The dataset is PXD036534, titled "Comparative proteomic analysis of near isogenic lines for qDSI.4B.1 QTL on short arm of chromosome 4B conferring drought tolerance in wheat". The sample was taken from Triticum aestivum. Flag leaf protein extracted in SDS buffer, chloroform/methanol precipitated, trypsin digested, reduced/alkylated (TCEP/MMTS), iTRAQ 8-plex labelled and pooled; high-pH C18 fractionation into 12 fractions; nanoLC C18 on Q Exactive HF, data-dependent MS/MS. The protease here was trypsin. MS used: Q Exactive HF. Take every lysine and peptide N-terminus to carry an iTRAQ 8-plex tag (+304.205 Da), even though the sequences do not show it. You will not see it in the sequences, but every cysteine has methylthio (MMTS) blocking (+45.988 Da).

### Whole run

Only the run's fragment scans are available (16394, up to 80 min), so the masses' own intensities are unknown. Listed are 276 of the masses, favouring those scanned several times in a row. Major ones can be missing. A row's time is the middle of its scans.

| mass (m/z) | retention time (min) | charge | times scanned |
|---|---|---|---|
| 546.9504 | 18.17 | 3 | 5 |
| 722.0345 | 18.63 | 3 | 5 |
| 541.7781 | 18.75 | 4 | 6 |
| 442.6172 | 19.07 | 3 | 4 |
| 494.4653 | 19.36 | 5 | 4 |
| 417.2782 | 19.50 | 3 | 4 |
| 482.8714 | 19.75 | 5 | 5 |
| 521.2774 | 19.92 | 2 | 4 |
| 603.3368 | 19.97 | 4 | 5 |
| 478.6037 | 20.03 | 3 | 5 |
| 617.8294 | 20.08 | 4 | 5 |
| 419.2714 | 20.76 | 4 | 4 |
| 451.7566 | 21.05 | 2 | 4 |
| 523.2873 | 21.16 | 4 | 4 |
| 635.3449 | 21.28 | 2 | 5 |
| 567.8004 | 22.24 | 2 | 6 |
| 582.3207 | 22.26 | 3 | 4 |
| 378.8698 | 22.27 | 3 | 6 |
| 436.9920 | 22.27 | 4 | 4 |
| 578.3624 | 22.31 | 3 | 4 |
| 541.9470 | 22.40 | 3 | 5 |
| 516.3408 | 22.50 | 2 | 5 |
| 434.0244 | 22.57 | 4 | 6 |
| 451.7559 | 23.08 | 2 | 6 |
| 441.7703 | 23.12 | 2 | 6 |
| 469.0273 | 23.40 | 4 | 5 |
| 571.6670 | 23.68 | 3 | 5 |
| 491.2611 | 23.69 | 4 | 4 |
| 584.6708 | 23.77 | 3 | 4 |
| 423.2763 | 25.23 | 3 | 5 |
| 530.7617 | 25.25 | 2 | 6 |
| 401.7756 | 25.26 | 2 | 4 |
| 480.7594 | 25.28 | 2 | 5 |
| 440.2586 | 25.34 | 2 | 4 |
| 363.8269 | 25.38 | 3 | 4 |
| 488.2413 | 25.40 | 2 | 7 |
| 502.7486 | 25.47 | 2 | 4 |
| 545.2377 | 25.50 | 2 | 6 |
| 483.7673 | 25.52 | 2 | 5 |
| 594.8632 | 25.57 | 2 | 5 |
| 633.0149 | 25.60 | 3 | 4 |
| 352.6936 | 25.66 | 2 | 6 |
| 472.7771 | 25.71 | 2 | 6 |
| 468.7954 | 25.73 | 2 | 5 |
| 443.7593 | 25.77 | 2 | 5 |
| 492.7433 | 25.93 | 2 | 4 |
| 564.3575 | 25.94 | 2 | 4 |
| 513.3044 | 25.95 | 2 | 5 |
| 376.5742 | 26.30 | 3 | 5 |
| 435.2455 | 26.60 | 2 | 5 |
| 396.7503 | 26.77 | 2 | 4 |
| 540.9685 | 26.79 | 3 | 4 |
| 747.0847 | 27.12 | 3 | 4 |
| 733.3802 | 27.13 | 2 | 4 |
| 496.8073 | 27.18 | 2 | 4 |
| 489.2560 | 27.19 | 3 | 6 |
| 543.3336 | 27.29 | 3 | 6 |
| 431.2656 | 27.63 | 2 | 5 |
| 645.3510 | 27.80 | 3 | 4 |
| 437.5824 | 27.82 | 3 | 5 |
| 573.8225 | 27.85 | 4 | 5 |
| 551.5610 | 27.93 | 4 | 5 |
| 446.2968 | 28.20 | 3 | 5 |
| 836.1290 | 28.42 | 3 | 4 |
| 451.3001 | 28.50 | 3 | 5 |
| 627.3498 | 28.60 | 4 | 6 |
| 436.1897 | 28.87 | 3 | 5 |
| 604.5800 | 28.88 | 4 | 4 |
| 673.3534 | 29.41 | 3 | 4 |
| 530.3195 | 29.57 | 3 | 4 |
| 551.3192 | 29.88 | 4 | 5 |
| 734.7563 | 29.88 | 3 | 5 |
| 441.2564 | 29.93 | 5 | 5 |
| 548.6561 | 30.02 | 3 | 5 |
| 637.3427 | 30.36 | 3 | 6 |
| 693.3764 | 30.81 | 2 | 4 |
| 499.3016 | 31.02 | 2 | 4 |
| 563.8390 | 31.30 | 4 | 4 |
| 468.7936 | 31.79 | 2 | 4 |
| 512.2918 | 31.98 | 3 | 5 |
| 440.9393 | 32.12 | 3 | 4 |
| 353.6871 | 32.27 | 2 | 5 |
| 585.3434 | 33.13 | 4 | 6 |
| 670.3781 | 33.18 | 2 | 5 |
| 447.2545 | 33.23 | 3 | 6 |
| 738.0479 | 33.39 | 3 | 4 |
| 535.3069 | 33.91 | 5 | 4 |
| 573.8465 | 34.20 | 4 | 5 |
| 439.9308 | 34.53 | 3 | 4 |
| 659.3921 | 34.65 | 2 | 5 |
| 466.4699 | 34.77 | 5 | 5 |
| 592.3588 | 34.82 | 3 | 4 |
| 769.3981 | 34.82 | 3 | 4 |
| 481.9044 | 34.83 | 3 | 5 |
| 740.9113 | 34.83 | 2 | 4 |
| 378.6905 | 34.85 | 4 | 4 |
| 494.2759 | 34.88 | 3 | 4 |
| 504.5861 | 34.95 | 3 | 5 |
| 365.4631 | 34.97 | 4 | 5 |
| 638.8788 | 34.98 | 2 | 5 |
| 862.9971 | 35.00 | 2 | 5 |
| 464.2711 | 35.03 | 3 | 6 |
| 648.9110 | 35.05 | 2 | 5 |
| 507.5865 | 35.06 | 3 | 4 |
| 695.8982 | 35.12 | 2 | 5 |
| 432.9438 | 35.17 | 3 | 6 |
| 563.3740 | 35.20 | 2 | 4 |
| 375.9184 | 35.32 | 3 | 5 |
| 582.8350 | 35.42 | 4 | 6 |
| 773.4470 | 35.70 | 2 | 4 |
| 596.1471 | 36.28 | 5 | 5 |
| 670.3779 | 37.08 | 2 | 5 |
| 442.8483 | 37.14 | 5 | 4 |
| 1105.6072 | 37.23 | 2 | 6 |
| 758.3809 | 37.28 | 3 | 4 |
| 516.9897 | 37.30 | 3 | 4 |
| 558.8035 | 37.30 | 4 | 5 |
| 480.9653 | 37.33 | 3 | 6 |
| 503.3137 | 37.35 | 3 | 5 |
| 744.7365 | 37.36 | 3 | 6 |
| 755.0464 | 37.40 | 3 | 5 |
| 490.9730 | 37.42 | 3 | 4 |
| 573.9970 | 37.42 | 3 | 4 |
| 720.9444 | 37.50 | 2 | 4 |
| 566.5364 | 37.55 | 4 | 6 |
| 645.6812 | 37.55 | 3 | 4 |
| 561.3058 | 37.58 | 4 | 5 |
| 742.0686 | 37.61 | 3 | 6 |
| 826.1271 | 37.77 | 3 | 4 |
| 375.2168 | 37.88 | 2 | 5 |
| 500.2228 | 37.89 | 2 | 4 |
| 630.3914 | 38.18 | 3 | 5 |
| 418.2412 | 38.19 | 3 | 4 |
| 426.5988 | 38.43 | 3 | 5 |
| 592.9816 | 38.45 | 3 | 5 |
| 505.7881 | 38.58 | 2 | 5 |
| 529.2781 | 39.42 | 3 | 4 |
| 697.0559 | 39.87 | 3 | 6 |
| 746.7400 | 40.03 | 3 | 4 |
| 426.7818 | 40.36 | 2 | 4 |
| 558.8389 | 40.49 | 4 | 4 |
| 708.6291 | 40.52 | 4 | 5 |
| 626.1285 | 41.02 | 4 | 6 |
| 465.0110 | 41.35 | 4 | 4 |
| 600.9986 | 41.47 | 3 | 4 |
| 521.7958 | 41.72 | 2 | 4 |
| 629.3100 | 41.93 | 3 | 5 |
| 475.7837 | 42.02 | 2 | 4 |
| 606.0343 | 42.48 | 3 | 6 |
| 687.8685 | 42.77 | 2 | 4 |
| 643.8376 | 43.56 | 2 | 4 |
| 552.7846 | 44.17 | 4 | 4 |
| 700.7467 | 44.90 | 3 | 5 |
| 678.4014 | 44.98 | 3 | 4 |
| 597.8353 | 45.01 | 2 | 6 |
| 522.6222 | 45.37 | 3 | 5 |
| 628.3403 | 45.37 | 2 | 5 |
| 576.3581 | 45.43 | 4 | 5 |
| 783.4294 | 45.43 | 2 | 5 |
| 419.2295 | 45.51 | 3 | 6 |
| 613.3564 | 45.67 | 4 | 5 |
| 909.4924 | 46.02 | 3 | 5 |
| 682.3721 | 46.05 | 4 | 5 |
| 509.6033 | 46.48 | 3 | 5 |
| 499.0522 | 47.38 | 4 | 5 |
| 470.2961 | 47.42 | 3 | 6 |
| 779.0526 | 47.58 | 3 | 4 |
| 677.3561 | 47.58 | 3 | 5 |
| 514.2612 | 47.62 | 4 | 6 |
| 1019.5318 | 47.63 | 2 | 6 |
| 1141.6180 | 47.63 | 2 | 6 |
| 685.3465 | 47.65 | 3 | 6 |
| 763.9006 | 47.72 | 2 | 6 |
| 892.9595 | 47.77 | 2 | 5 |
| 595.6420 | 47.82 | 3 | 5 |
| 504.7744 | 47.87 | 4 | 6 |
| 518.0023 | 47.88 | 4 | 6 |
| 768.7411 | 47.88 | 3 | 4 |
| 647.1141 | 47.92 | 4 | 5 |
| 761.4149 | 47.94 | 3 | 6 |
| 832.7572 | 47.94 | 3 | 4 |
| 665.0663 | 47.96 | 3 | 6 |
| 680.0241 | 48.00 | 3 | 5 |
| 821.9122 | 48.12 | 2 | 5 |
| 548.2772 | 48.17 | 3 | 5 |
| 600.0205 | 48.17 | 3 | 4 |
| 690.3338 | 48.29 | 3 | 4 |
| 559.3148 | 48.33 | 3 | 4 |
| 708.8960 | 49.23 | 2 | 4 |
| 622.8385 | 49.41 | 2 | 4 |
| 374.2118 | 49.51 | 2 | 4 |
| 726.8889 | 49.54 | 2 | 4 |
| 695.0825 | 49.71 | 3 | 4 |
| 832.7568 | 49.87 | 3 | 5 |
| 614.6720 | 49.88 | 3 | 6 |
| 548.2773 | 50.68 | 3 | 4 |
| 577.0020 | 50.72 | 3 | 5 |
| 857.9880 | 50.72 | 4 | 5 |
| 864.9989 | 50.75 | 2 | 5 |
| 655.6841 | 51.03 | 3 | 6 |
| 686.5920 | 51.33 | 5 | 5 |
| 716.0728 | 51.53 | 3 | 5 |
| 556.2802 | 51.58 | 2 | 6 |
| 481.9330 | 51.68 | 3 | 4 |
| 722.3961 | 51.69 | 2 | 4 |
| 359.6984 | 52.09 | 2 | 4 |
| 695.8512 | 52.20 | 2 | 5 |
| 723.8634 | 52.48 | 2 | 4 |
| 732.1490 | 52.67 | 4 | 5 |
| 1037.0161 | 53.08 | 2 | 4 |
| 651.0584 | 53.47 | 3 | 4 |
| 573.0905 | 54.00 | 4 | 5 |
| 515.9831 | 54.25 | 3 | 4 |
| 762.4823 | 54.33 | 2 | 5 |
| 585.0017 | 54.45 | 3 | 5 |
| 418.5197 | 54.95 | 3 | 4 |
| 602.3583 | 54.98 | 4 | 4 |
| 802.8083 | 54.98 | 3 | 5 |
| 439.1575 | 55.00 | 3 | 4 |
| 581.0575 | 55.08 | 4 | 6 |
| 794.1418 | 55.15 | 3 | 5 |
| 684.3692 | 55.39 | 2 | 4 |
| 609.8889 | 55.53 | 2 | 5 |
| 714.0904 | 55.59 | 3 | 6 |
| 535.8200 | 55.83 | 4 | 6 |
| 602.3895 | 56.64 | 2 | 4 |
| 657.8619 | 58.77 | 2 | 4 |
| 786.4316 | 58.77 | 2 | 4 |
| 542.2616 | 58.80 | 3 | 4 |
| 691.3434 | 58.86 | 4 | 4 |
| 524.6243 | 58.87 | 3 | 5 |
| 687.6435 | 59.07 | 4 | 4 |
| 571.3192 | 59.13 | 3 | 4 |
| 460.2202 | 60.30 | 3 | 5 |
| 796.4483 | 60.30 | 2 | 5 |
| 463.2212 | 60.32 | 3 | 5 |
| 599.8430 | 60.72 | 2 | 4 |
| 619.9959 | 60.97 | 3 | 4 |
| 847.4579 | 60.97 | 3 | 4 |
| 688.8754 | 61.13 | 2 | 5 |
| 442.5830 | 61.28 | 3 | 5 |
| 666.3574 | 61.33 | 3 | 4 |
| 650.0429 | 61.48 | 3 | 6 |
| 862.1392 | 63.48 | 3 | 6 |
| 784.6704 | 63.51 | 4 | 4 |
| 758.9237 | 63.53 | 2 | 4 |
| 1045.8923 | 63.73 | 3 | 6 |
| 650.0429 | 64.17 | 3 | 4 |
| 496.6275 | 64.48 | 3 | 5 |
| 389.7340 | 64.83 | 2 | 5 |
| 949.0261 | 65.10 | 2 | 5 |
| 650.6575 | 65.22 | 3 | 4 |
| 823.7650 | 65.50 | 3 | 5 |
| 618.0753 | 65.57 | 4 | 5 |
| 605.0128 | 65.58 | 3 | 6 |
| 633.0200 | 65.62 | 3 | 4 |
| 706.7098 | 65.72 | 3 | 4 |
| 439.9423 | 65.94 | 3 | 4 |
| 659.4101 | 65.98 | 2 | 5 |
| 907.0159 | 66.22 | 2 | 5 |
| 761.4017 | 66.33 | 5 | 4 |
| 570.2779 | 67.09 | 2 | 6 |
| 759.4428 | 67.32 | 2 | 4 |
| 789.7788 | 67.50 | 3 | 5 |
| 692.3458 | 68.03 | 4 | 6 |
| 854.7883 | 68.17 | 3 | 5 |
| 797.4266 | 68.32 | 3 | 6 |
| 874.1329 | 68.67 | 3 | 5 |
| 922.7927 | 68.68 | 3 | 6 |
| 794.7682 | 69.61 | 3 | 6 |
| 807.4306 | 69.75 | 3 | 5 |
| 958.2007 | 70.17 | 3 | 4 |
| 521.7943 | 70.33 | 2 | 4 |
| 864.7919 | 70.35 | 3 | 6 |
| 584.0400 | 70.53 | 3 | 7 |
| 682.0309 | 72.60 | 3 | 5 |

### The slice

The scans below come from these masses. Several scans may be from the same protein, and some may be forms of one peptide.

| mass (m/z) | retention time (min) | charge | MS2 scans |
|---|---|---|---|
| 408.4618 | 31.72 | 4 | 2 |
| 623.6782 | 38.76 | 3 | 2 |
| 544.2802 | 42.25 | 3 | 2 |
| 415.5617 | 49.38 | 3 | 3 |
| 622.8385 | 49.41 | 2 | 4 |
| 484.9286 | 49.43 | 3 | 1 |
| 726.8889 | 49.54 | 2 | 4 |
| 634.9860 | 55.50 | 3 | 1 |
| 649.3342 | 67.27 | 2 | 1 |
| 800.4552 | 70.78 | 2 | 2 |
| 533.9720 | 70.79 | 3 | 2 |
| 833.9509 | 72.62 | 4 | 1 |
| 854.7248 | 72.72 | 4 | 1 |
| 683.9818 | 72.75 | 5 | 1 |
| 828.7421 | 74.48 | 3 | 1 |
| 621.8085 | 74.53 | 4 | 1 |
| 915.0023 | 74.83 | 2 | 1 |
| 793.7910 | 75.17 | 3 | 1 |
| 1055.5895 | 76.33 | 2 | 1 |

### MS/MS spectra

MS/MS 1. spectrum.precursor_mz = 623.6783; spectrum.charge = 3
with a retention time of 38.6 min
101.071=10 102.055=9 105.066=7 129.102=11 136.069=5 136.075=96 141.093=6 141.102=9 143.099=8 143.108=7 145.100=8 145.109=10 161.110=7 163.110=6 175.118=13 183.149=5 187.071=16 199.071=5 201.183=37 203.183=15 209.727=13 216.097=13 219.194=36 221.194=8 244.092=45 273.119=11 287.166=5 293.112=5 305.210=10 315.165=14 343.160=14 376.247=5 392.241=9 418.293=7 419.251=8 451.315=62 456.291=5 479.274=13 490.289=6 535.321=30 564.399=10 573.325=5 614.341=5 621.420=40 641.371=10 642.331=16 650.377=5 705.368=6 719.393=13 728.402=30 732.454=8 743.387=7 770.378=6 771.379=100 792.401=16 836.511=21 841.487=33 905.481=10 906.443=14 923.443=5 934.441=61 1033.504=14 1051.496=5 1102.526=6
Fragment annotation: y1 +K (451.32); y2 +L (564.40); y3 +G (621.42); y5 +SQ (836.51); y8^2+ +EYV (614.34); b1 +S (392.24); b2 +S (479.27); b3 +Y (642.33); b4 +E (771.38); b5 +Y (934.44); b6 +V (1033.50); y4-NH3 (732.45); b7-H2O (1102.53); a4 (743.39); a5 (906.44); internal SQ (216.10); internal SQG (273.12); internal YE (293.11); internal VSQ (315.17); Q immonium (101.07); E immonium (102.06); Y immonium (136.08); intact tag (305.21)
Leading candidate: SSYEYVSQGLK
Estimated confidence: very strong
Lower-ranked matches: -

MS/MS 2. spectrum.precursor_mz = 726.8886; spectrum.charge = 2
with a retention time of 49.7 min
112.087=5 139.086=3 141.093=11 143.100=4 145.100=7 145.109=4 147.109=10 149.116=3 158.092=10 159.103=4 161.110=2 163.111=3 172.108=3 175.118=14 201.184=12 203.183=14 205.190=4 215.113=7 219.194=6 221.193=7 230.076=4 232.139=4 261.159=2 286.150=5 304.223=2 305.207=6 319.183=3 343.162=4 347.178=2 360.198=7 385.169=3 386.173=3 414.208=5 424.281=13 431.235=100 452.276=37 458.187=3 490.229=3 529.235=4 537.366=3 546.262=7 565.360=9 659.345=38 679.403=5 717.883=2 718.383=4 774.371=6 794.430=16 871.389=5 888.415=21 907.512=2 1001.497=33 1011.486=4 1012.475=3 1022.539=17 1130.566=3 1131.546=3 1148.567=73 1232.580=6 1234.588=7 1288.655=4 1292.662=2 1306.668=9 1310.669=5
Fragment annotation: y1 +R (175.12); y2 +G (232.14); y4 +GA (360.20); y5 +A (431.24); y6 +D (546.26); y7 +L (659.35); y8 +D (774.37); y9 +N (888.42); y10 +I (1001.50); b1 +F (452.28); b2 +I (565.36); b3 +N (679.40); b4 +D (794.43); b5 +L (907.51); b6 +D (1022.54); y1-NH3 (158.09); y2-NH3 (215.11); y3-NH3 (286.15); y5-NH3 (414.21); y6-NH3 (529.24); y9-NH3 (871.39); a1 (424.28); a2 (537.37); precursor-H2O^2+ (717.88); precursor-NH3^2+ (718.38); internal ND (230.08); internal IND (343.16); internal NDLD (458.19); R-NH3 immonium (112.09)
Leading candidate: FINDLDAGAGR
Estimated confidence: very strong
Lower-ranked matches: -

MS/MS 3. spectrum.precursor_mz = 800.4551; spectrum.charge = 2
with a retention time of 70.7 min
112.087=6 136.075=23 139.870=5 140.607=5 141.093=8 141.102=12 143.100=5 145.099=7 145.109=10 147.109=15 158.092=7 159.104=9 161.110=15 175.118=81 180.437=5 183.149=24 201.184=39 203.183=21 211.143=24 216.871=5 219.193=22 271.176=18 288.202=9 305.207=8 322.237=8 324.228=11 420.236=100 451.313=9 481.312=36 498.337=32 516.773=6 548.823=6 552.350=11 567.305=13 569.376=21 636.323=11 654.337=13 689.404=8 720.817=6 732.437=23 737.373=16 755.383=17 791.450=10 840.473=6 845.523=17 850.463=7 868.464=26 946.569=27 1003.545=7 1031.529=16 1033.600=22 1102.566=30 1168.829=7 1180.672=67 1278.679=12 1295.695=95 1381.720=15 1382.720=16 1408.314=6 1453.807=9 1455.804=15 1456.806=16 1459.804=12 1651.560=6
Fragment annotation: y1 +R (175.12); y2 +I (288.20); y4 +PL (498.34); y5 +A (569.38); y6 +Y (732.44); y7 +L (845.52); y8 +T (946.57); y9 +S (1033.60); y10 +F (1180.67); b1 +D (420.24); b2 +F (567.31); b3 +S (654.34); b4 +T (755.38); b5 +L (868.46); b6 +Y (1031.53); b7 +A (1102.57); y1-NH3 (158.09); y2-NH3 (271.18); y4-NH3 (481.31); y5-NH3 (552.35); b3-H2O (636.32); b4-H2O (737.37); b5-H2O (850.46); a5 (840.47); precursor-H2O^2+ (791.45); internal PL-CO (183.15); internal PL (211.14); internal PLI (324.23); R-NH3 immonium (112.09); Y immonium (136.08)
Leading candidate: DFSTLYAPLIR
Estimated confidence: very strong
Lower-ranked matches: -

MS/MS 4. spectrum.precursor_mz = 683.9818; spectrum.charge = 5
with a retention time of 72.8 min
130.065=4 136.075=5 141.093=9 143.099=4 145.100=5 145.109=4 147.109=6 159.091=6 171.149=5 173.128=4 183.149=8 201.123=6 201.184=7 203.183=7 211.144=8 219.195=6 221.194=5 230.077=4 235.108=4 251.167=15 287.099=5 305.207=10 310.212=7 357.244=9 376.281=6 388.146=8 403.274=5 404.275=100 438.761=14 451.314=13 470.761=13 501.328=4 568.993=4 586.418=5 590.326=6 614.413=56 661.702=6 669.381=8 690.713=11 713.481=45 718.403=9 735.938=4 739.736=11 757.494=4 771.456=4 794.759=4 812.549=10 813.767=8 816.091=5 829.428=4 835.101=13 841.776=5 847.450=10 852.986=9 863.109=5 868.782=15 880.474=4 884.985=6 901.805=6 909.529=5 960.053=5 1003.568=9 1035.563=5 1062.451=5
Fragment annotation: y1 +K (451.31); y5^2+ (470.76); y12^2+ (884.99); y12^3+ (590.33); y14^3+ +TL (661.70); y15^2+ +S (1035.56); y15^3+ (690.71); y16^3+ +F (739.74); y18^3+ +ND (816.09); y19^3+ +G (835.10); y20^3+ +T (868.78); y21^3+ +V (901.81); b1 +V (404.28); b2 +P (501.33); b3 +I (614.41); b4 +V (713.48); b5 +V (812.55); y5-CH4SO^2+ (438.76); y12-CH4SO^2+ (852.99); y15-CH4SO^2+ (1003.57); a1 (376.28); a3 (586.42); internal VT-CO (173.13); internal PI-CO (183.15); internal VT (201.12); internal PI (211.14); internal ND (230.08); internal FS (235.11); internal GND (287.10); internal PIV (310.21); internal TGND (388.15); Y immonium (136.08)
Leading candidate: VPIVVTGNDFSTLYAPLIRDGRM(ox)EK
Estimated confidence: very strong
Lower-ranked matches: -

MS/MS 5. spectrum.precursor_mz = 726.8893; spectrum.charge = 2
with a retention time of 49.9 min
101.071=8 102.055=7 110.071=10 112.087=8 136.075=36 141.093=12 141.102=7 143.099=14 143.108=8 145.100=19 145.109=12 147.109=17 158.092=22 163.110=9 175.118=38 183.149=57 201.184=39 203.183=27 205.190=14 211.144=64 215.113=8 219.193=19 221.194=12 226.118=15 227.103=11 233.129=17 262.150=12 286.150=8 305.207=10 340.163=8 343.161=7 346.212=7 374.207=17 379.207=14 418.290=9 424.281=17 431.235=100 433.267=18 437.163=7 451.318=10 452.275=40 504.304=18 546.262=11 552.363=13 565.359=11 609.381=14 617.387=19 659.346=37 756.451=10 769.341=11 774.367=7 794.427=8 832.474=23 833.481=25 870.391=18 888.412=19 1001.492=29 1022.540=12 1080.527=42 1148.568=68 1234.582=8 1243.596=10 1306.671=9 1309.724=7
Same precursor as scan 2 and at about the same time. Recurring here: that scan's b6, y1, y5, y6, y7, y8, y9 and y10.
Fragment annotation: y1 +R (175.12); y5 (431.24); y6 +D (546.26); y7 +L (659.35); y8 +D (774.37); y9 +N (888.41); y10 +I (1001.49); b1 +F (452.28); b2 +I (565.36); b4 +ND (794.43); b6 +LD (1022.54); y1-NH3 (158.09); y2-NH3 (215.11); y3-NH3 (286.15); y9-H2O (870.39); a1 (424.28); internal IND (343.16); R-NH3 immonium (112.09)
Leading candidate: FINDLDAGAGR
Estimated confidence: very strong
Lower-ranked matches: -

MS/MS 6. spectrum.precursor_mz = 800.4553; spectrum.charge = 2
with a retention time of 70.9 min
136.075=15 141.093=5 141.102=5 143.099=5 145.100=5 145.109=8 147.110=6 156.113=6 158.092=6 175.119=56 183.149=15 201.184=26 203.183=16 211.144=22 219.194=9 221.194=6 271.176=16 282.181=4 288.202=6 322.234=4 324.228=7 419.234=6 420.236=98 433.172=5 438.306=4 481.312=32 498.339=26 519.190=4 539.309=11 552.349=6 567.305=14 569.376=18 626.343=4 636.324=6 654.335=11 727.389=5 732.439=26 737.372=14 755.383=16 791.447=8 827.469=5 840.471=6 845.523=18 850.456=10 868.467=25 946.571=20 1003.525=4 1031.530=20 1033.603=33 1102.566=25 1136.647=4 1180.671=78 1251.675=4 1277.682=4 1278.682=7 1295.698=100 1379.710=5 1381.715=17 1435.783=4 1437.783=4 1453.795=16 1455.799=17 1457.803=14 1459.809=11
Same precursor as scan 3 and at about the same time. The peaks in common include that scan's y2, y4, y5, y6, y7, y8, y9 and y10.
Fragment annotation: y1 +R (175.12); y2 +I (288.20); y4 +PL (498.34); y5 +A (569.38); y6 +Y (732.44); y7 +L (845.52); y8 +T (946.57); y9 +S (1033.60); y10 +F (1180.67); b1 +D (420.24); b2 +F (567.31); b3 +S (654.34); b4 +T (755.38); b5 +L (868.47); b6 +Y (1031.53); b7 +A (1102.57); y1-NH3 (158.09); y2-NH3 (271.18); y4-NH3 (481.31); y5-NH3 (552.35); b3-H2O (636.32); b4-H2O (737.37); b5-H2O (850.46); a2 (539.31); a3 (626.34); a4 (727.39); a5 (840.47); precursor-H2O^2+ (791.45); internal PL-CO (183.15); internal PL (211.14); internal APL (282.18); internal PLI (324.23); Y immonium (136.08)
Leading candidate: DFSTLYAPLIR
Estimated confidence: very strong
Lower-ranked matches: -

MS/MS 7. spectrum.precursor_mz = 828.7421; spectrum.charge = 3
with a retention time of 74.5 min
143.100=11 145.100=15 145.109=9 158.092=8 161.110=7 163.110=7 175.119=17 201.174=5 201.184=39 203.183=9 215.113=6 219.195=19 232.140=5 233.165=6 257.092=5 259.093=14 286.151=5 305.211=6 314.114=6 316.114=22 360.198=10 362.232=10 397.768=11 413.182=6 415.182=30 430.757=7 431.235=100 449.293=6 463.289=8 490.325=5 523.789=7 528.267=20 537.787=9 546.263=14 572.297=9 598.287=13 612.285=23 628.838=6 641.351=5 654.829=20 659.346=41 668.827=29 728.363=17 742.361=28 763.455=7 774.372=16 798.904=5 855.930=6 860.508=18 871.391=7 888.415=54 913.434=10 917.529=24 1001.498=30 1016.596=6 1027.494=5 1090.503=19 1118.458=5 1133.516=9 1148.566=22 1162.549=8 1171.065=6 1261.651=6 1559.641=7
Relative to scan 5, this peptide measures about 1031.44 Da heavier. Shared peaks include scan 5's y1, y5, y6, y7, y8, y9 and y10.
Fragment annotation: y1 +R (175.12); y2 +G (232.14); y4 +GA (360.20); y5 +A (431.24); y6 +D (546.26); y7 +L (659.35); y8 +D (774.37); y9 +N (888.42); y10 +I (1001.50); y11 +F (1148.57); y12 +L (1261.65); y14 +CC (1559.64); b1 +G (362.23); b2^2+ +K (397.77); b3^2+ +M (463.29); b4^2+ +C (537.79); b5^2+ +C (612.29); b6^2+ +L (668.83); b7^2+ +F (742.36); b8^2+ +I (798.90); b9^2+ +N (855.93); b10^2+ +D (913.43); b12^2+ +LD (1027.49); y1-NH3 (158.09); y2-NH3 (215.11); y3-NH3 (286.15); y9-NH3 (871.39); internal DLDA (415.18); intact tag (305.21)
Leading candidate: GKMCCLFINDLDAGAGR
Estimated confidence: very strong
Lower-ranked matches: -

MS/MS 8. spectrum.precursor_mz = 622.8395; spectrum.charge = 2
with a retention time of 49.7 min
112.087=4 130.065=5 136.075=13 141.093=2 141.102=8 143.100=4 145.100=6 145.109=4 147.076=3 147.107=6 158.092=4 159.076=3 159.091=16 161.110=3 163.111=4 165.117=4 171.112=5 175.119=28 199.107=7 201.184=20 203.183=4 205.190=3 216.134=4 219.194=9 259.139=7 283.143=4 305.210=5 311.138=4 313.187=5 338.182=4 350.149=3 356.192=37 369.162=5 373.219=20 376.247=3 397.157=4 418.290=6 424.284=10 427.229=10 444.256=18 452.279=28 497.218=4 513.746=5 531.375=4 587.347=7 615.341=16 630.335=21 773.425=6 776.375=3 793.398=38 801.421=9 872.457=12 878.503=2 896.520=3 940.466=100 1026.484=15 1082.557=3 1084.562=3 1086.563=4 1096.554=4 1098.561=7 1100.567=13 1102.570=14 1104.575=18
Fragment annotation: y1 +R (175.12); y3 +PT (373.22); y4 +A (444.26); y5 +W (630.34); y6 +Y (793.40); b1 +F (452.28); b2 +Y (615.34); b3 +W (801.42); b4 +A (872.46); y1-NH3 (158.09); y2-NH3 (259.14); y3-NH3 (356.19); y4-NH3 (427.23); y6-NH3 (776.38); a1 (424.28); a2 (587.35); a3 (773.43); internal PT-CO (171.11); internal PT (199.11); internal YW (350.15); R-NH3 immonium (112.09); Y immonium (136.08); W immonium (159.09); intact tag (305.21)
Leading candidate: FYWAPTR
Estimated confidence: very strong
Lower-ranked matches: -

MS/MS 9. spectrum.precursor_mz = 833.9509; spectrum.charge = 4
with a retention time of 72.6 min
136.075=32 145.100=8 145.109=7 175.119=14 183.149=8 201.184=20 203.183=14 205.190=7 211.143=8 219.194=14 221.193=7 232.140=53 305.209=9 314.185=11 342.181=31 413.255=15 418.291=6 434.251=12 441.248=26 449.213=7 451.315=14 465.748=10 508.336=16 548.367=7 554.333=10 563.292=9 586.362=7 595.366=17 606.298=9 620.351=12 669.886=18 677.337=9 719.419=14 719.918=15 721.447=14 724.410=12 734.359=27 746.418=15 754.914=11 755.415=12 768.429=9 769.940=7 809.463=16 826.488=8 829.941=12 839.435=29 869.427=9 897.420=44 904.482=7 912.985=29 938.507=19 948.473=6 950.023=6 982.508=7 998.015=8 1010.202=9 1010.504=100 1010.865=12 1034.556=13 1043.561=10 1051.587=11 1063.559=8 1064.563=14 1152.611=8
Fragment annotation: y1 +R (175.12); y2 +G (232.14); y7 (826.49); y13^2+ (754.91); y17^2+ (948.47); y18^2+ +V (998.02); y21^2+ +PIV (1152.61); b1 +E (434.25); b2 +E (563.29); b3 +N (677.34); b5^2+ +PR (465.75); b8^2+ +VPI (620.35); b9^2+ +V (669.89); b10^2+ +V (719.42); b11^2+ +T (769.94); b14^2+ +GND (912.99); b25^3+ (1034.56); y7-NH3 (809.46); y9-NH3 (1043.56); b14-NH3^2+ (904.48); Y immonium (136.08); intact tag (305.21); b10^2+ 13C (719.92); y13^2+ 13C (755.42)
Leading candidate: EENPRVPIVVTGNDFSTLYAPLIRDGR
Estimated confidence: very strong
Lower-ranked matches: -

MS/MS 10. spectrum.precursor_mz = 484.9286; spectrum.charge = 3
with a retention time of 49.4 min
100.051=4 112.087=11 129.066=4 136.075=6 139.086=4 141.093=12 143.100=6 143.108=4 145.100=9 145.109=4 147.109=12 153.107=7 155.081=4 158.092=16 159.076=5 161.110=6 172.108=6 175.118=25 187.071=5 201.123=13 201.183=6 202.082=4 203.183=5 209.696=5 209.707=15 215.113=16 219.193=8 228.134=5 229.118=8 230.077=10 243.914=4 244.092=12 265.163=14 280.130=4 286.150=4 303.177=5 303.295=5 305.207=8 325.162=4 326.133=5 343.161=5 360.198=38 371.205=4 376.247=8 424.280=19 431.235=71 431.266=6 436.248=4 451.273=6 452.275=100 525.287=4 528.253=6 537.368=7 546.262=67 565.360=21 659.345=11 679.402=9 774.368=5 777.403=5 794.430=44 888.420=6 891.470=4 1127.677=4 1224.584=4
The same neutral mass as scan 5, at another charge and at about the same time. The peaks in common include scan 5's b2, b4, y1, y5, y6, y7, y8 and y9.
Fragment annotation: y1 +R (175.12); y3 +AG (303.18); y4 +G (360.20); y5 +A (431.24); y6 +D (546.26); y7 +L (659.35); y8 +D (774.37); y9 +N (888.42); b1 +F (452.28); b2 +I (565.36); b3 +N (679.40); b4 +D (794.43); y1-NH3 (158.09); y2-NH3 (215.11); y3-NH3 (286.15); y6-H2O (528.25); b4-NH3 (777.40); a1 (424.28); a2 (537.37); internal AG (129.07); internal DA-CO (159.08); internal DA (187.07); internal DL-CO (201.12); internal ND-CO (202.08); internal IN (228.13); internal DL (229.12); internal ND (230.08); internal DAG (244.09); internal IND (343.16); R-NH3 immonium (112.09)
Leading candidate: FINDLDAGAGR
Estimated confidence: very strong
Lower-ranked matches: -

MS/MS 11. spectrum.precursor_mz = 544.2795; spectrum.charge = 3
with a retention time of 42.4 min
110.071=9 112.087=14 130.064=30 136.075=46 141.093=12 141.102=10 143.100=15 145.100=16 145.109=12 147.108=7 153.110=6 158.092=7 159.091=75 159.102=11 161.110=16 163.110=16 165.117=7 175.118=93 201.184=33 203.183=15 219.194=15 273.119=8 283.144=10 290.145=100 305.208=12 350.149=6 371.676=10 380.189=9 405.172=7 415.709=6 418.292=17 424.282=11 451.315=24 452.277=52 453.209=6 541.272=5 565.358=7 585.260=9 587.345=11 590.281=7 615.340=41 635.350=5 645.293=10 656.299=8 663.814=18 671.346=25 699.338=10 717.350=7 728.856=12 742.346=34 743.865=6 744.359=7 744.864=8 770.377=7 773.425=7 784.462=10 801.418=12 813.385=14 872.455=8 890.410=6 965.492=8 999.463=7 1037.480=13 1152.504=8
Compared with scan 8, this peptide measures about 386.15 Da heavier. Shared peaks include scan 8's b1, b2, b3, b4 and y1.
Fragment annotation: y1 +R (175.12); y2 +D (290.15); y3 +D (405.17); y6^2+ +PTR (380.19); y7^2+ +A (415.71); y9^2+ +YW (590.28); b1 +F (452.28); b2 +Y (615.34); b3 +W (801.42); b4 +A (872.46); b8^2+ (671.35); b9^2+ +D (728.86); y1-NH3 (158.09); y2-NH3 (273.12); y5-NH3 (645.29); y6-NH3 (742.35); y6-NH3^2+ (371.68); y7-NH3 (813.39); y8-NH3 (999.46); a1 (424.28); a2 (587.35); a3 (773.43); internal YW (350.15); internal PTRDD (585.26); R-NH3 immonium (112.09); Y immonium (136.08); W immonium (159.09)
Leading candidate: FYWAPTRDDR
Estimated confidence: very strong
Lower-ranked matches: -

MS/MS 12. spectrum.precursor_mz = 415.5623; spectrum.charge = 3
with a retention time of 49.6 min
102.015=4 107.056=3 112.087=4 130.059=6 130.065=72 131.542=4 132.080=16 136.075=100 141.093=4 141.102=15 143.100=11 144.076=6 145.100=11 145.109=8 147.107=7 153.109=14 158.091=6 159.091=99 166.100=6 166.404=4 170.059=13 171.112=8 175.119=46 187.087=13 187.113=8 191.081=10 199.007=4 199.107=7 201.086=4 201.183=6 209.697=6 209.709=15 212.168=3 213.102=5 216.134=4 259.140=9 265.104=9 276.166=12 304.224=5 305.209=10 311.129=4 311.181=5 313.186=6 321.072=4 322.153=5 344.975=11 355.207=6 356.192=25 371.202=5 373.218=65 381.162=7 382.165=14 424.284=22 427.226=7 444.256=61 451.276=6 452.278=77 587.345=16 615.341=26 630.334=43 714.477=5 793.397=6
Same neutral mass as scan 8, in a different charge state and at about the same time. Shared peaks include that scan's b1, b2, y1, y3, y4, y5 and y6.
Fragment annotation: y1 +R (175.12); y2 +T (276.17); y3 +P (373.22); y3^2+ (187.11); y4 +A (444.26); y5 +W (630.33); y6 +Y (793.40); b1 +F (452.28); b2 +Y (615.34); y1-NH3 (158.09); y2-NH3 (259.14); y3-H2O (355.21); y3-NH3 (356.19); y4-NH3 (427.23); a1 (424.28); a2 (587.35); internal PT-CO (171.11); internal PT (199.11); R-NH3 immonium (112.09); Y immonium (136.08); W immonium (159.09)
Leading candidate: FYWAPTR
Estimated confidence: very strong
Lower-ranked matches: -

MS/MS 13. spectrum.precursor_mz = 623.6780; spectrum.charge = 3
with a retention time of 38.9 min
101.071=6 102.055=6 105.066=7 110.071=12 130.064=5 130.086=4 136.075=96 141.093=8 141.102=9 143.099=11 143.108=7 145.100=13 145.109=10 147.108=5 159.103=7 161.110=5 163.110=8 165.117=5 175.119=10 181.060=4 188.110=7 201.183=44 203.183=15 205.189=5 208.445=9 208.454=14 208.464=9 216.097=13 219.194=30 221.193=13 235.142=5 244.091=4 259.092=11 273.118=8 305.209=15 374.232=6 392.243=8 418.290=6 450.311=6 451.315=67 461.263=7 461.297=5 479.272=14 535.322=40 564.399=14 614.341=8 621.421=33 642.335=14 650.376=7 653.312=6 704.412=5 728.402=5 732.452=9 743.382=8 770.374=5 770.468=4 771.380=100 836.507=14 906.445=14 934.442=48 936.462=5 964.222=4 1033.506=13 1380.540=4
Same precursor as scan 1 and at about the same time. Shared peaks include that scan's b4, b5, b6, y1, y2, y3, y5 and y8^2+.
Fragment annotation: y1 +K (451.32); y2 +L (564.40); y3 +G (621.42); y5 +SQ (836.51); y8^2+ +EYV (614.34); b1 +S (392.24); b2 +S (479.27); b3 +Y (642.34); b4 +E (771.38); b5 +Y (934.44); b6 +V (1033.51); y4-NH3 (732.45); b2-H2O (461.26); a4 (743.38); a5 (906.45); internal SQ (216.10); internal SQG (273.12); Q immonium (101.07); E immonium (102.06); Y immonium (136.08); intact tag (305.21)
Leading candidate: SSYEYVSQGLK
Estimated confidence: very strong
Lower-ranked matches: -

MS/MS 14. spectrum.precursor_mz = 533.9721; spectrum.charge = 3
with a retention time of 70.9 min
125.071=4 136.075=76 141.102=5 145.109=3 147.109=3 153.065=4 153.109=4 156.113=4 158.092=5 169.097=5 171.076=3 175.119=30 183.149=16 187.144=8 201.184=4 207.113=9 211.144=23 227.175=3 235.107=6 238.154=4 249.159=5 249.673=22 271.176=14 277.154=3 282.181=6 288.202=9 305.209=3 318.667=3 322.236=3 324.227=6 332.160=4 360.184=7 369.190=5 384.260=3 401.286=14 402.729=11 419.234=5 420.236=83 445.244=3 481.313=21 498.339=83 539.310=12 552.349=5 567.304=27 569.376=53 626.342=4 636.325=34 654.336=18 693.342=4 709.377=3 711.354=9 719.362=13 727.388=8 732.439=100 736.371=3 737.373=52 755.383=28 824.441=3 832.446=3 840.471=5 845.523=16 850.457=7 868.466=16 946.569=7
The same neutral mass as scan 3, in a different charge state and at about the same time. The peaks in common include scan 3's b5, y1, y2, y4, y5, y6, y7 and y8.
Fragment annotation: y1 +R (175.12); y2 +I (288.20); y3 +L (401.29); y4 +P (498.34); y4^2+ (249.67); y5 +A (569.38); y6 +Y (732.44); y7 +L (845.52); y8 +T (946.57); b1 +D (420.24); b2 +F (567.30); b3 +S (654.34); b4 +T (755.38); b5 +L (868.47); y1-NH3 (158.09); y2-NH3 (271.18); y3-NH3 (384.26); y4-NH3 (481.31); y5-NH3 (552.35); b3-H2O (636.33); b4-H2O (737.37); b5-H2O (850.46); a2 (539.31); a3 (626.34); a4 (727.39); a5 (840.47); internal AP-CO (141.10); internal AP (169.10); internal PL-CO (183.15); internal FS-CO (207.11); internal PL (211.14); internal LI (227.18); internal FS (235.11); internal LY-CO (249.16); internal LY (277.15); internal APL (282.18); internal PLI (324.23); internal YAP (332.16); internal LYAP (445.24); Y immonium (136.08)
Leading candidate: DFSTLYAPLIR
Estimated confidence: very strong
Lower-ranked matches: -

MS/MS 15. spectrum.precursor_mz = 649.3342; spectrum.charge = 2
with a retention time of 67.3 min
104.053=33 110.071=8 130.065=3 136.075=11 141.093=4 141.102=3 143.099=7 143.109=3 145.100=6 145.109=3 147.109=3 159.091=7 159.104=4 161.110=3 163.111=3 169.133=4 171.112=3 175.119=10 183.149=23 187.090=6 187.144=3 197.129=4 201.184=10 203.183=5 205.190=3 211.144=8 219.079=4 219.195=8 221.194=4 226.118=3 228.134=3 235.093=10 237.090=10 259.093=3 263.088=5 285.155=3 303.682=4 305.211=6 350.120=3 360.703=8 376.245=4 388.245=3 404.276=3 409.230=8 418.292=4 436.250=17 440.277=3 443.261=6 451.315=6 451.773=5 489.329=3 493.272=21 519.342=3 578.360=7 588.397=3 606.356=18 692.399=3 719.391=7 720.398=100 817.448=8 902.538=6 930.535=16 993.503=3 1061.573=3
Fragment annotation: y2 +MS (237.09); b1 +M (436.25); b2 +G (493.27); b3 +I (606.36); b4 +N (720.40); b5 +P (817.45); b6 +I (930.54); b7 +M (1061.57); y2-H2O (219.08); y3-H2O (350.12); a3 (578.36); a4 (692.40); a6 (902.54); internal GI (171.11); internal PI-CO (183.15); internal PI (211.14); internal IN (228.13); internal MM-CO (235.09); internal MM (263.09); internal GIN (285.16); M immonium (104.05); intact tag (305.21)
Leading candidate: MGINPIMMS
Estimated confidence: very strong
Lower-ranked matches: -

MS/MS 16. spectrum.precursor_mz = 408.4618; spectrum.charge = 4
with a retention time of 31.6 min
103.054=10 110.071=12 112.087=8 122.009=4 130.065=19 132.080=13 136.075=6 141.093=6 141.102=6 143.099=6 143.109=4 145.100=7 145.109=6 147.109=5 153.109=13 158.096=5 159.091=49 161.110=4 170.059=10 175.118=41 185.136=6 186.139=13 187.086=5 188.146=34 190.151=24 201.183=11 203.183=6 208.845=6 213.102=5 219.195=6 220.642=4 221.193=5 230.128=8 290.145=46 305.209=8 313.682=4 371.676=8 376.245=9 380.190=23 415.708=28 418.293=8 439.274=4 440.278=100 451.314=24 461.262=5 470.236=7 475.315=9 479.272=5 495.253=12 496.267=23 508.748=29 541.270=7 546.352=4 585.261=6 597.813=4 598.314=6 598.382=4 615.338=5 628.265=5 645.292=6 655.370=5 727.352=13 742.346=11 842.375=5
The same neutral mass as scan 11, in a different charge state, but 11 min earlier. The peaks in common include that scan's b2, y1, y2, y6^2+ and y7^2+.
Fragment annotation: y1 +R (175.12); y2 +D (290.15); y6^2+ (380.19); y7^2+ +A (415.71); y8^2+ +W (508.75); b2 +FY (615.34); y5-NH3 (645.29); y6-NH3 (742.35); y6-NH3^2+ (371.68); internal PTRD (470.24); internal PTRDD (585.26); R-NH3 immonium (112.09); Y immonium (136.08); W immonium (159.09); intact tag (305.21)
Leading candidate: FYWAPTRDDR
Estimated confidence: very strong
Lower-ranked matches: -

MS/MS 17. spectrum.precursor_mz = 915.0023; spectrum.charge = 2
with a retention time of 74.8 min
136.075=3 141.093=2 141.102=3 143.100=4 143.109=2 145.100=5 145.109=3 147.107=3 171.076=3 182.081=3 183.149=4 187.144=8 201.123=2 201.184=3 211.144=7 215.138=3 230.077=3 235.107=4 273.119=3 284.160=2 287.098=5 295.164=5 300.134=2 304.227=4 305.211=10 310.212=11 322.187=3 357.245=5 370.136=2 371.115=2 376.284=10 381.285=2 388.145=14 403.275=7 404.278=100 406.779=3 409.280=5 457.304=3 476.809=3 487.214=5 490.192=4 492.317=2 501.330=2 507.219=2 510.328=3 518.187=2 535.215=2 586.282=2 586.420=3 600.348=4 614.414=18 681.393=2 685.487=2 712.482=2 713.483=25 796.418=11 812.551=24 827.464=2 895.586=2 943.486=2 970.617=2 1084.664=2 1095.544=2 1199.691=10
Against scan 4, this peptide measures about 1586.88 Da lighter. The peaks in common include that scan's b1, b2, b3, b4 and b5.
Fragment annotation: y1 +Y (182.08); y2 +L (295.16); b1 +V (404.28); b2 +P (501.33); b3 +I (614.41); b4 +V (713.48); b5 +V (812.55); b7 +TG (970.62); b8 +N (1084.66); b9 +D (1199.69); b6-H2O (895.59); a1 (376.28); a3 (586.42); a4 (685.49); internal PI-CO (183.15); internal TL-CO (187.14); internal VT (201.12); internal PI (211.14); internal TL (215.14); internal ND (230.08); internal FS (235.11); internal TGN (273.12); internal GND (287.10); internal PIV (310.21); internal TGND (388.15); internal PIVV (409.28); internal PIVVT (510.33); Y immonium (136.08); intact tag (305.21)
Leading candidate: VPIVVTGNDFSTLY
Estimated confidence: very strong
Lower-ranked matches: -

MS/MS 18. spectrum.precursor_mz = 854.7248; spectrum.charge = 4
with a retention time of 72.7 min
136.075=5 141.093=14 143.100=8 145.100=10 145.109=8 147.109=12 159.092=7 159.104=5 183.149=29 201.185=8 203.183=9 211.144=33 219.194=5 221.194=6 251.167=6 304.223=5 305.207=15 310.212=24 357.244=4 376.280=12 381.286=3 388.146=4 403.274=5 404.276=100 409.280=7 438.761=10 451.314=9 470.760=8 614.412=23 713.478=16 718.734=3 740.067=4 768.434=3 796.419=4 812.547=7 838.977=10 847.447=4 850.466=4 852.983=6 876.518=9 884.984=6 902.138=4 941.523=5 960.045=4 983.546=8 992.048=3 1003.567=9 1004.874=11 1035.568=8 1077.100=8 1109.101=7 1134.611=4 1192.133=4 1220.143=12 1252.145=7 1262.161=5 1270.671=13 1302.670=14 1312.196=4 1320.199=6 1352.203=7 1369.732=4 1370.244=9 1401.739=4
Same neutral mass as scan 4, in a different charge state and at about the same time. Recurring here: scan 4's b1, b3, b4, b5, y1, y5^2+, y12^2+ and y15^2+.
Fragment annotation: y1 +K (451.31); y5^2+ (470.76); y12^2+ (884.98); y13^2+ +L (941.52); y14^2+ +T (992.05); y15^2+ +S (1035.57); y16^2+ +F (1109.10); y19^2+ +GND (1252.15); y20^2+ +T (1302.67); y21^2+ +V (1352.20); y22^2+ +V (1401.74); y24^3+ +PI (1004.87); b1 +V (404.28); b3 +PI (614.41); b4 +V (713.48); b5 +V (812.55); y5-CH4SO (876.52); y5-CH4SO^2+ (438.76); y12-CH4SO^2+ (852.98); y14-CH4SO^2+ (960.05); y14-NH3^2+ (983.55); y15-CH4SO^2+ (1003.57); y16-CH4SO^2+ (1077.10); y19-CH4SO^2+ (1220.14); y20-CH4SO^2+ (1270.67); y21-CH4SO^2+ (1320.20); y22-CH4SO^2+ (1369.73); a1 (376.28); precursor-NH3^4+ (850.47); internal PI-CO (183.15); internal PI (211.14); internal PIV (310.21); internal TGND (388.15); internal PIVV (409.28); Y immonium (136.08); y22-CH4SO^2+ 13C (1370.24)
Leading candidate: VPIVVTGNDFSTLYAPLIRDGRM(ox)EK
Estimated confidence: very strong
Lower-ranked matches: -

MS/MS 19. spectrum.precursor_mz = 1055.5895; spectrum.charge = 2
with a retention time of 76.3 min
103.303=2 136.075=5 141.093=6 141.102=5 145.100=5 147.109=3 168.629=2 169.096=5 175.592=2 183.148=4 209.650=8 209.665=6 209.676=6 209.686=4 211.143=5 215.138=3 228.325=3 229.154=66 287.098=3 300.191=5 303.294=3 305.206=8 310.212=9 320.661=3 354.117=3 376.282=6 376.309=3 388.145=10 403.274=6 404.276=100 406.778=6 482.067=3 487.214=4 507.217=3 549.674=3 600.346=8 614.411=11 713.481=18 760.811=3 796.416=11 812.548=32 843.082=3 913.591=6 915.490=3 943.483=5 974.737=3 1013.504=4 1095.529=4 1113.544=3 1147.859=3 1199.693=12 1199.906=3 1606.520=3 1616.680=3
Against scan 17, this peptide measures about 281.17 Da heavier. The peaks in common include scan 17's b1, b3, b4, b5 and b9.
Fragment annotation: y2 +PL (229.15); y3 +A (300.19); b1 +V (404.28); b3 +PI (614.41); b4 +V (713.48); b5 +V (812.55); b6 +T (913.59); b9 +GND (1199.69); y2-H2O (211.14); a1 (376.28); internal AP-CO (141.10); internal AP (169.10); internal TL (215.14); internal GND (287.10); internal PIV (310.21); internal TGND (388.15); Y immonium (136.08)
Leading candidate: VPIVVTGNDFSTLYAPL
Estimated confidence: very strong
Lower-ranked matches: -

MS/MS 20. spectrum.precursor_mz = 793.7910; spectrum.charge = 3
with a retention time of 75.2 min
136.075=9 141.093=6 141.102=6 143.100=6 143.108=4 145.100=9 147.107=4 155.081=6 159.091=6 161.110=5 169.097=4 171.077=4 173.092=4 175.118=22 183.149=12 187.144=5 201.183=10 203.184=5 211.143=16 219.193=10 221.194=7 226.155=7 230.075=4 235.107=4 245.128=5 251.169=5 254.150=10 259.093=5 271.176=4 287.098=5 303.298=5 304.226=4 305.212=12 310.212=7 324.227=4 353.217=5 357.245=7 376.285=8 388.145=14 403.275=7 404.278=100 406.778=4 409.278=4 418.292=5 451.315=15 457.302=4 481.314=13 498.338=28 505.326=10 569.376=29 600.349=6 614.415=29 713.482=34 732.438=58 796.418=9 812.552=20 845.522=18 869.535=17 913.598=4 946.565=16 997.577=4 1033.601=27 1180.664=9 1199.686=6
Compared with scan 19, the neutral mass is about 269.19 Da heavier. Recurring here: scan 19's b1, b3, b4, b5, b6 and b9. Shifted by that mass: that scan's y2 to 498.34 (y4 here), y3 to 569.38 (y5 here).
Fragment annotation: y1 +R (175.12); y4 +PLI (498.34); y5 +A (569.38); y6 +Y (732.44); y7 +L (845.52); y8 +T (946.57); y9 +S (1033.60); y10 +F (1180.66); b1 +V (404.28); b3 +PI (614.42); b4 +V (713.48); b5 +V (812.55); b6 +T (913.60); b9 +GND (1199.69); y2-NH3 (271.18); y4-NH3 (481.31); a1 (376.29); internal AP-CO (141.10); internal AP (169.10); internal PI-CO (183.15); internal PI (211.14); internal ND (230.08); internal FS (235.11); internal GND (287.10); internal PIV (310.21); internal PLI (324.23); internal TGND (388.15); internal PIVV (409.28); Y immonium (136.08); intact tag (305.21)
Leading candidate: VPIVVTGNDFSTLYAPLIR
Estimated confidence: very strong
Lower-ranked matches: -

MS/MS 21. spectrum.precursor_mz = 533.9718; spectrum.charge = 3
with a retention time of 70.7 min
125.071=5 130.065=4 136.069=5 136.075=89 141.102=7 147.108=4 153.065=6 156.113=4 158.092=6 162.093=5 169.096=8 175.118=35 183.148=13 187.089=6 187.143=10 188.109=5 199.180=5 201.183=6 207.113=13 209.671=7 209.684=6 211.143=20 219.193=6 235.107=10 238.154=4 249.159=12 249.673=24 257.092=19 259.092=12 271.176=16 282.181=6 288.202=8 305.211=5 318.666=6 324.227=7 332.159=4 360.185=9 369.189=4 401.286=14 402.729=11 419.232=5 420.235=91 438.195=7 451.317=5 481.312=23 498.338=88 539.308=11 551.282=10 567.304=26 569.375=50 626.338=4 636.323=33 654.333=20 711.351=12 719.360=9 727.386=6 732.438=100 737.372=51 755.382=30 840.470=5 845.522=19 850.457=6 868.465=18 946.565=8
The same precursor as scan 14 and at about the same time. The peaks in common include that scan's y2, y3, y4, y4^2+, y5, y6, y7 and y8.
Fragment annotation: y1 +R (175.12); y2 +I (288.20); y3 +L (401.29); y4 +P (498.34); y4^2+ (249.67); y5 +A (569.38); y6 +Y (732.44); y7 +L (845.52); y8 +T (946.57); b1 +D (420.24); b2 +F (567.30); b3 +S (654.33); b4 +T (755.38); b5 +L (868.47); y1-NH3 (158.09); y2-NH3 (271.18); y4-NH3 (481.31); b3-H2O (636.32); b4-H2O (737.37); b5-H2O (850.46); a2 (539.31); a3 (626.34); a4 (727.39); a5 (840.47); internal AP-CO (141.10); internal AP (169.10); internal PL-CO (183.15); internal FS-CO (207.11); internal PL (211.14); internal FS (235.11); internal APL (282.18); internal PLI (324.23); internal YAP (332.16); Y immonium (136.08); intact tag (305.21)
Leading candidate: DFSTLYAPLIR
Estimated confidence: very strong
Lower-ranked matches: -

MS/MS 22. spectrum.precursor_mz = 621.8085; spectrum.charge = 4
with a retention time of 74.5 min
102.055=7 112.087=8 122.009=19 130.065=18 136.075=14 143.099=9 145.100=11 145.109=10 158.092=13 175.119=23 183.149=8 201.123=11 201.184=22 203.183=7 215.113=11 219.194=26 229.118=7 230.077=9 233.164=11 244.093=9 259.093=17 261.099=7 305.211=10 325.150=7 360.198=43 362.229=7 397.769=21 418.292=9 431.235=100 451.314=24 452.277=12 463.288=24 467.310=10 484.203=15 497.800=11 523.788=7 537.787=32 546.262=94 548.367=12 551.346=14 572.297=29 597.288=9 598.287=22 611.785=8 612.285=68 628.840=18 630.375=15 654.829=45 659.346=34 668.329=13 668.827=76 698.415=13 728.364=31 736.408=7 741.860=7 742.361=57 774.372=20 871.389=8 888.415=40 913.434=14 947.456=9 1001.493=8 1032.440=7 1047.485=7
Same neutral mass as scan 7, at another charge and at about the same time. Recurring here: scan 7's y1, y4, y5, y6, y7, y8, y9 and y10.
Fragment annotation: y1 +R (175.12); y4 +GAG (360.20); y5 +A (431.24); y6 +D (546.26); y7 +L (659.35); y8 +D (774.37); y9 +N (888.42); y10 +I (1001.49); b1 +G (362.23); b2^2+ +K (397.77); b3^2+ +M (463.29); b4^2+ +C (537.79); b5^2+ +C (612.29); b6^2+ +L (668.83); b7^2+ +F (742.36); b10^2+ +IND (913.43); y1-NH3 (158.09); y2-NH3 (215.11); y9-NH3 (871.39); internal DL-CO (201.12); internal DL (229.12); internal ND (230.08); internal DAG (244.09); R-NH3 immonium (112.09); intact tag (305.21)
Leading candidate: GKMCCLFINDLDAGAGR
Estimated confidence: very strong
Lower-ranked matches: -

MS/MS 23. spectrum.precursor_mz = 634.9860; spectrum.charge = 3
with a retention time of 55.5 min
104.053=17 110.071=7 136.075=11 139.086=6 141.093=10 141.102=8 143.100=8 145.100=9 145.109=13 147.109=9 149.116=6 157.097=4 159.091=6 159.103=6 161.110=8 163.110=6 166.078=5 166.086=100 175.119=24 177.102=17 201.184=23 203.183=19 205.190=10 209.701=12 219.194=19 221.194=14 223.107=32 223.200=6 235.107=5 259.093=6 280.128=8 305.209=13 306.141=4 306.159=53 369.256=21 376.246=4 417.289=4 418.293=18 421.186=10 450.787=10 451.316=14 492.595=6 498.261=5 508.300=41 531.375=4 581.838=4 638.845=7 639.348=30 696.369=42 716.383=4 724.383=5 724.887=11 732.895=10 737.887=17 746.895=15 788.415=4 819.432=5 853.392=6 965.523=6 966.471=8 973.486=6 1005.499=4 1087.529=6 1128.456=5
Fragment annotation: y1 +F (166.09); y2 +G (223.11); y3 +G (280.13); b1^2+ +K (369.26); b2^2+ +Y (450.79); b3^2+ +D (508.30); b4^2+ +F (581.84); b5^2+ +D (639.35); b6^2+ +N (696.37); b7^2+ +T (746.90); b7-H2O^2+ (737.89); M immonium (104.05); Y immonium (136.08); intact tag (305.21)
Leading candidate: KYDFDNTMGGF
Estimated confidence: very strong
Lower-ranked matches: -

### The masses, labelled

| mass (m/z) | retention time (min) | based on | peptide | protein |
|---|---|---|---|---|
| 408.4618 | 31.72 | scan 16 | FYWAPTRDDR | Ribulose bisphosphate carboxylase/oxygenase activase, chloroplastic (A0A9R1G912) |
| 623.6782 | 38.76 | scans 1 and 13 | SSYEYVSQGLK | Ribulose bisphosphate carboxylase/oxygenase activase, chloroplastic (A0A9R1G912) |
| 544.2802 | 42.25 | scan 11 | FYWAPTRDDR | Ribulose bisphosphate carboxylase/oxygenase activase, chloroplastic (A0A9R1G912) |
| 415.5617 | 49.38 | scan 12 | FYWAPTR | Ribulose bisphosphate carboxylase/oxygenase activase, chloroplastic (A0A9R1G912) |
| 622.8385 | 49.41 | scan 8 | FYWAPTR | Ribulose bisphosphate carboxylase/oxygenase activase, chloroplastic (A0A9R1G912) |
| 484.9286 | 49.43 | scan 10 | FINDLDAGAGR | Ribulose bisphosphate carboxylase/oxygenase activase, chloroplastic (A0A9R1G912) |
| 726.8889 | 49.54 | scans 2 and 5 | FINDLDAGAGR | Ribulose bisphosphate carboxylase/oxygenase activase, chloroplastic (A0A9R1G912) |
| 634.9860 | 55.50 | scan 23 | KYDFDNTMGGF | Ribulose bisphosphate carboxylase/oxygenase activase, chloroplastic (A0A9R1G912) |
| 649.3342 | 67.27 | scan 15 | MGINPIMMS | Ribulose bisphosphate carboxylase/oxygenase activase, chloroplastic (A0A9R1G912) |
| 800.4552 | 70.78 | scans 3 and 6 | DFSTLYAPLIR | Ribulose bisphosphate carboxylase/oxygenase activase, chloroplastic (A0A9R1G912) |
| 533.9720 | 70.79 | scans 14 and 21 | DFSTLYAPLIR | Ribulose bisphosphate carboxylase/oxygenase activase, chloroplastic (A0A9R1G912) |
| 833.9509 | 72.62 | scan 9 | EENPRVPIVVTGNDFSTLYAPLIRDGR | Ribulose bisphosphate carboxylase/oxygenase activase, chloroplastic (A0A9R1G912) |
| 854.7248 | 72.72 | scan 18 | VPIVVTGNDFSTLYAPLIRDGRM(ox)EK | Ribulose bisphosphate carboxylase/oxygenase activase, chloroplastic (A0A9R1G912) |
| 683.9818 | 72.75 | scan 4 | VPIVVTGNDFSTLYAPLIRDGRM(ox)EK | Ribulose bisphosphate carboxylase/oxygenase activase, chloroplastic (A0A9R1G912) |
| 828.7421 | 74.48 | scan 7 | GKMCCLFINDLDAGAGR | Ribulose bisphosphate carboxylase/oxygenase activase, chloroplastic (A0A9R1G912) |
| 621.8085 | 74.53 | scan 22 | GKMCCLFINDLDAGAGR | Ribulose bisphosphate carboxylase/oxygenase activase, chloroplastic (A0A9R1G912) |
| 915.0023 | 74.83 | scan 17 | VPIVVTGNDFSTLY | Ribulose bisphosphate carboxylase/oxygenase activase, chloroplastic (A0A9R1G912) |
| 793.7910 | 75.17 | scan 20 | VPIVVTGNDFSTLYAPLIR | Ribulose bisphosphate carboxylase/oxygenase activase, chloroplastic (A0A9R1G912) |
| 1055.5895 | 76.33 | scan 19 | VPIVVTGNDFSTLYAPL | Ribulose bisphosphate carboxylase/oxygenase activase, chloroplastic (A0A9R1G912) |

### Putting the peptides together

- Scans 1, 2, 3, 4, 5, 6, 7, 8, 9, 10, 11, 12, 13, 14, 15, 16, 17, 18, 19, 20, 21, 22 and 23: 13 peptides of Ribulose bisphosphate carboxylase/oxygenase activase, chloroplastic (CFC21_052578, A0A9R1G912). These scans cover residues 100-121, 172-180, 210-226 and 263-302 of its 464 residues.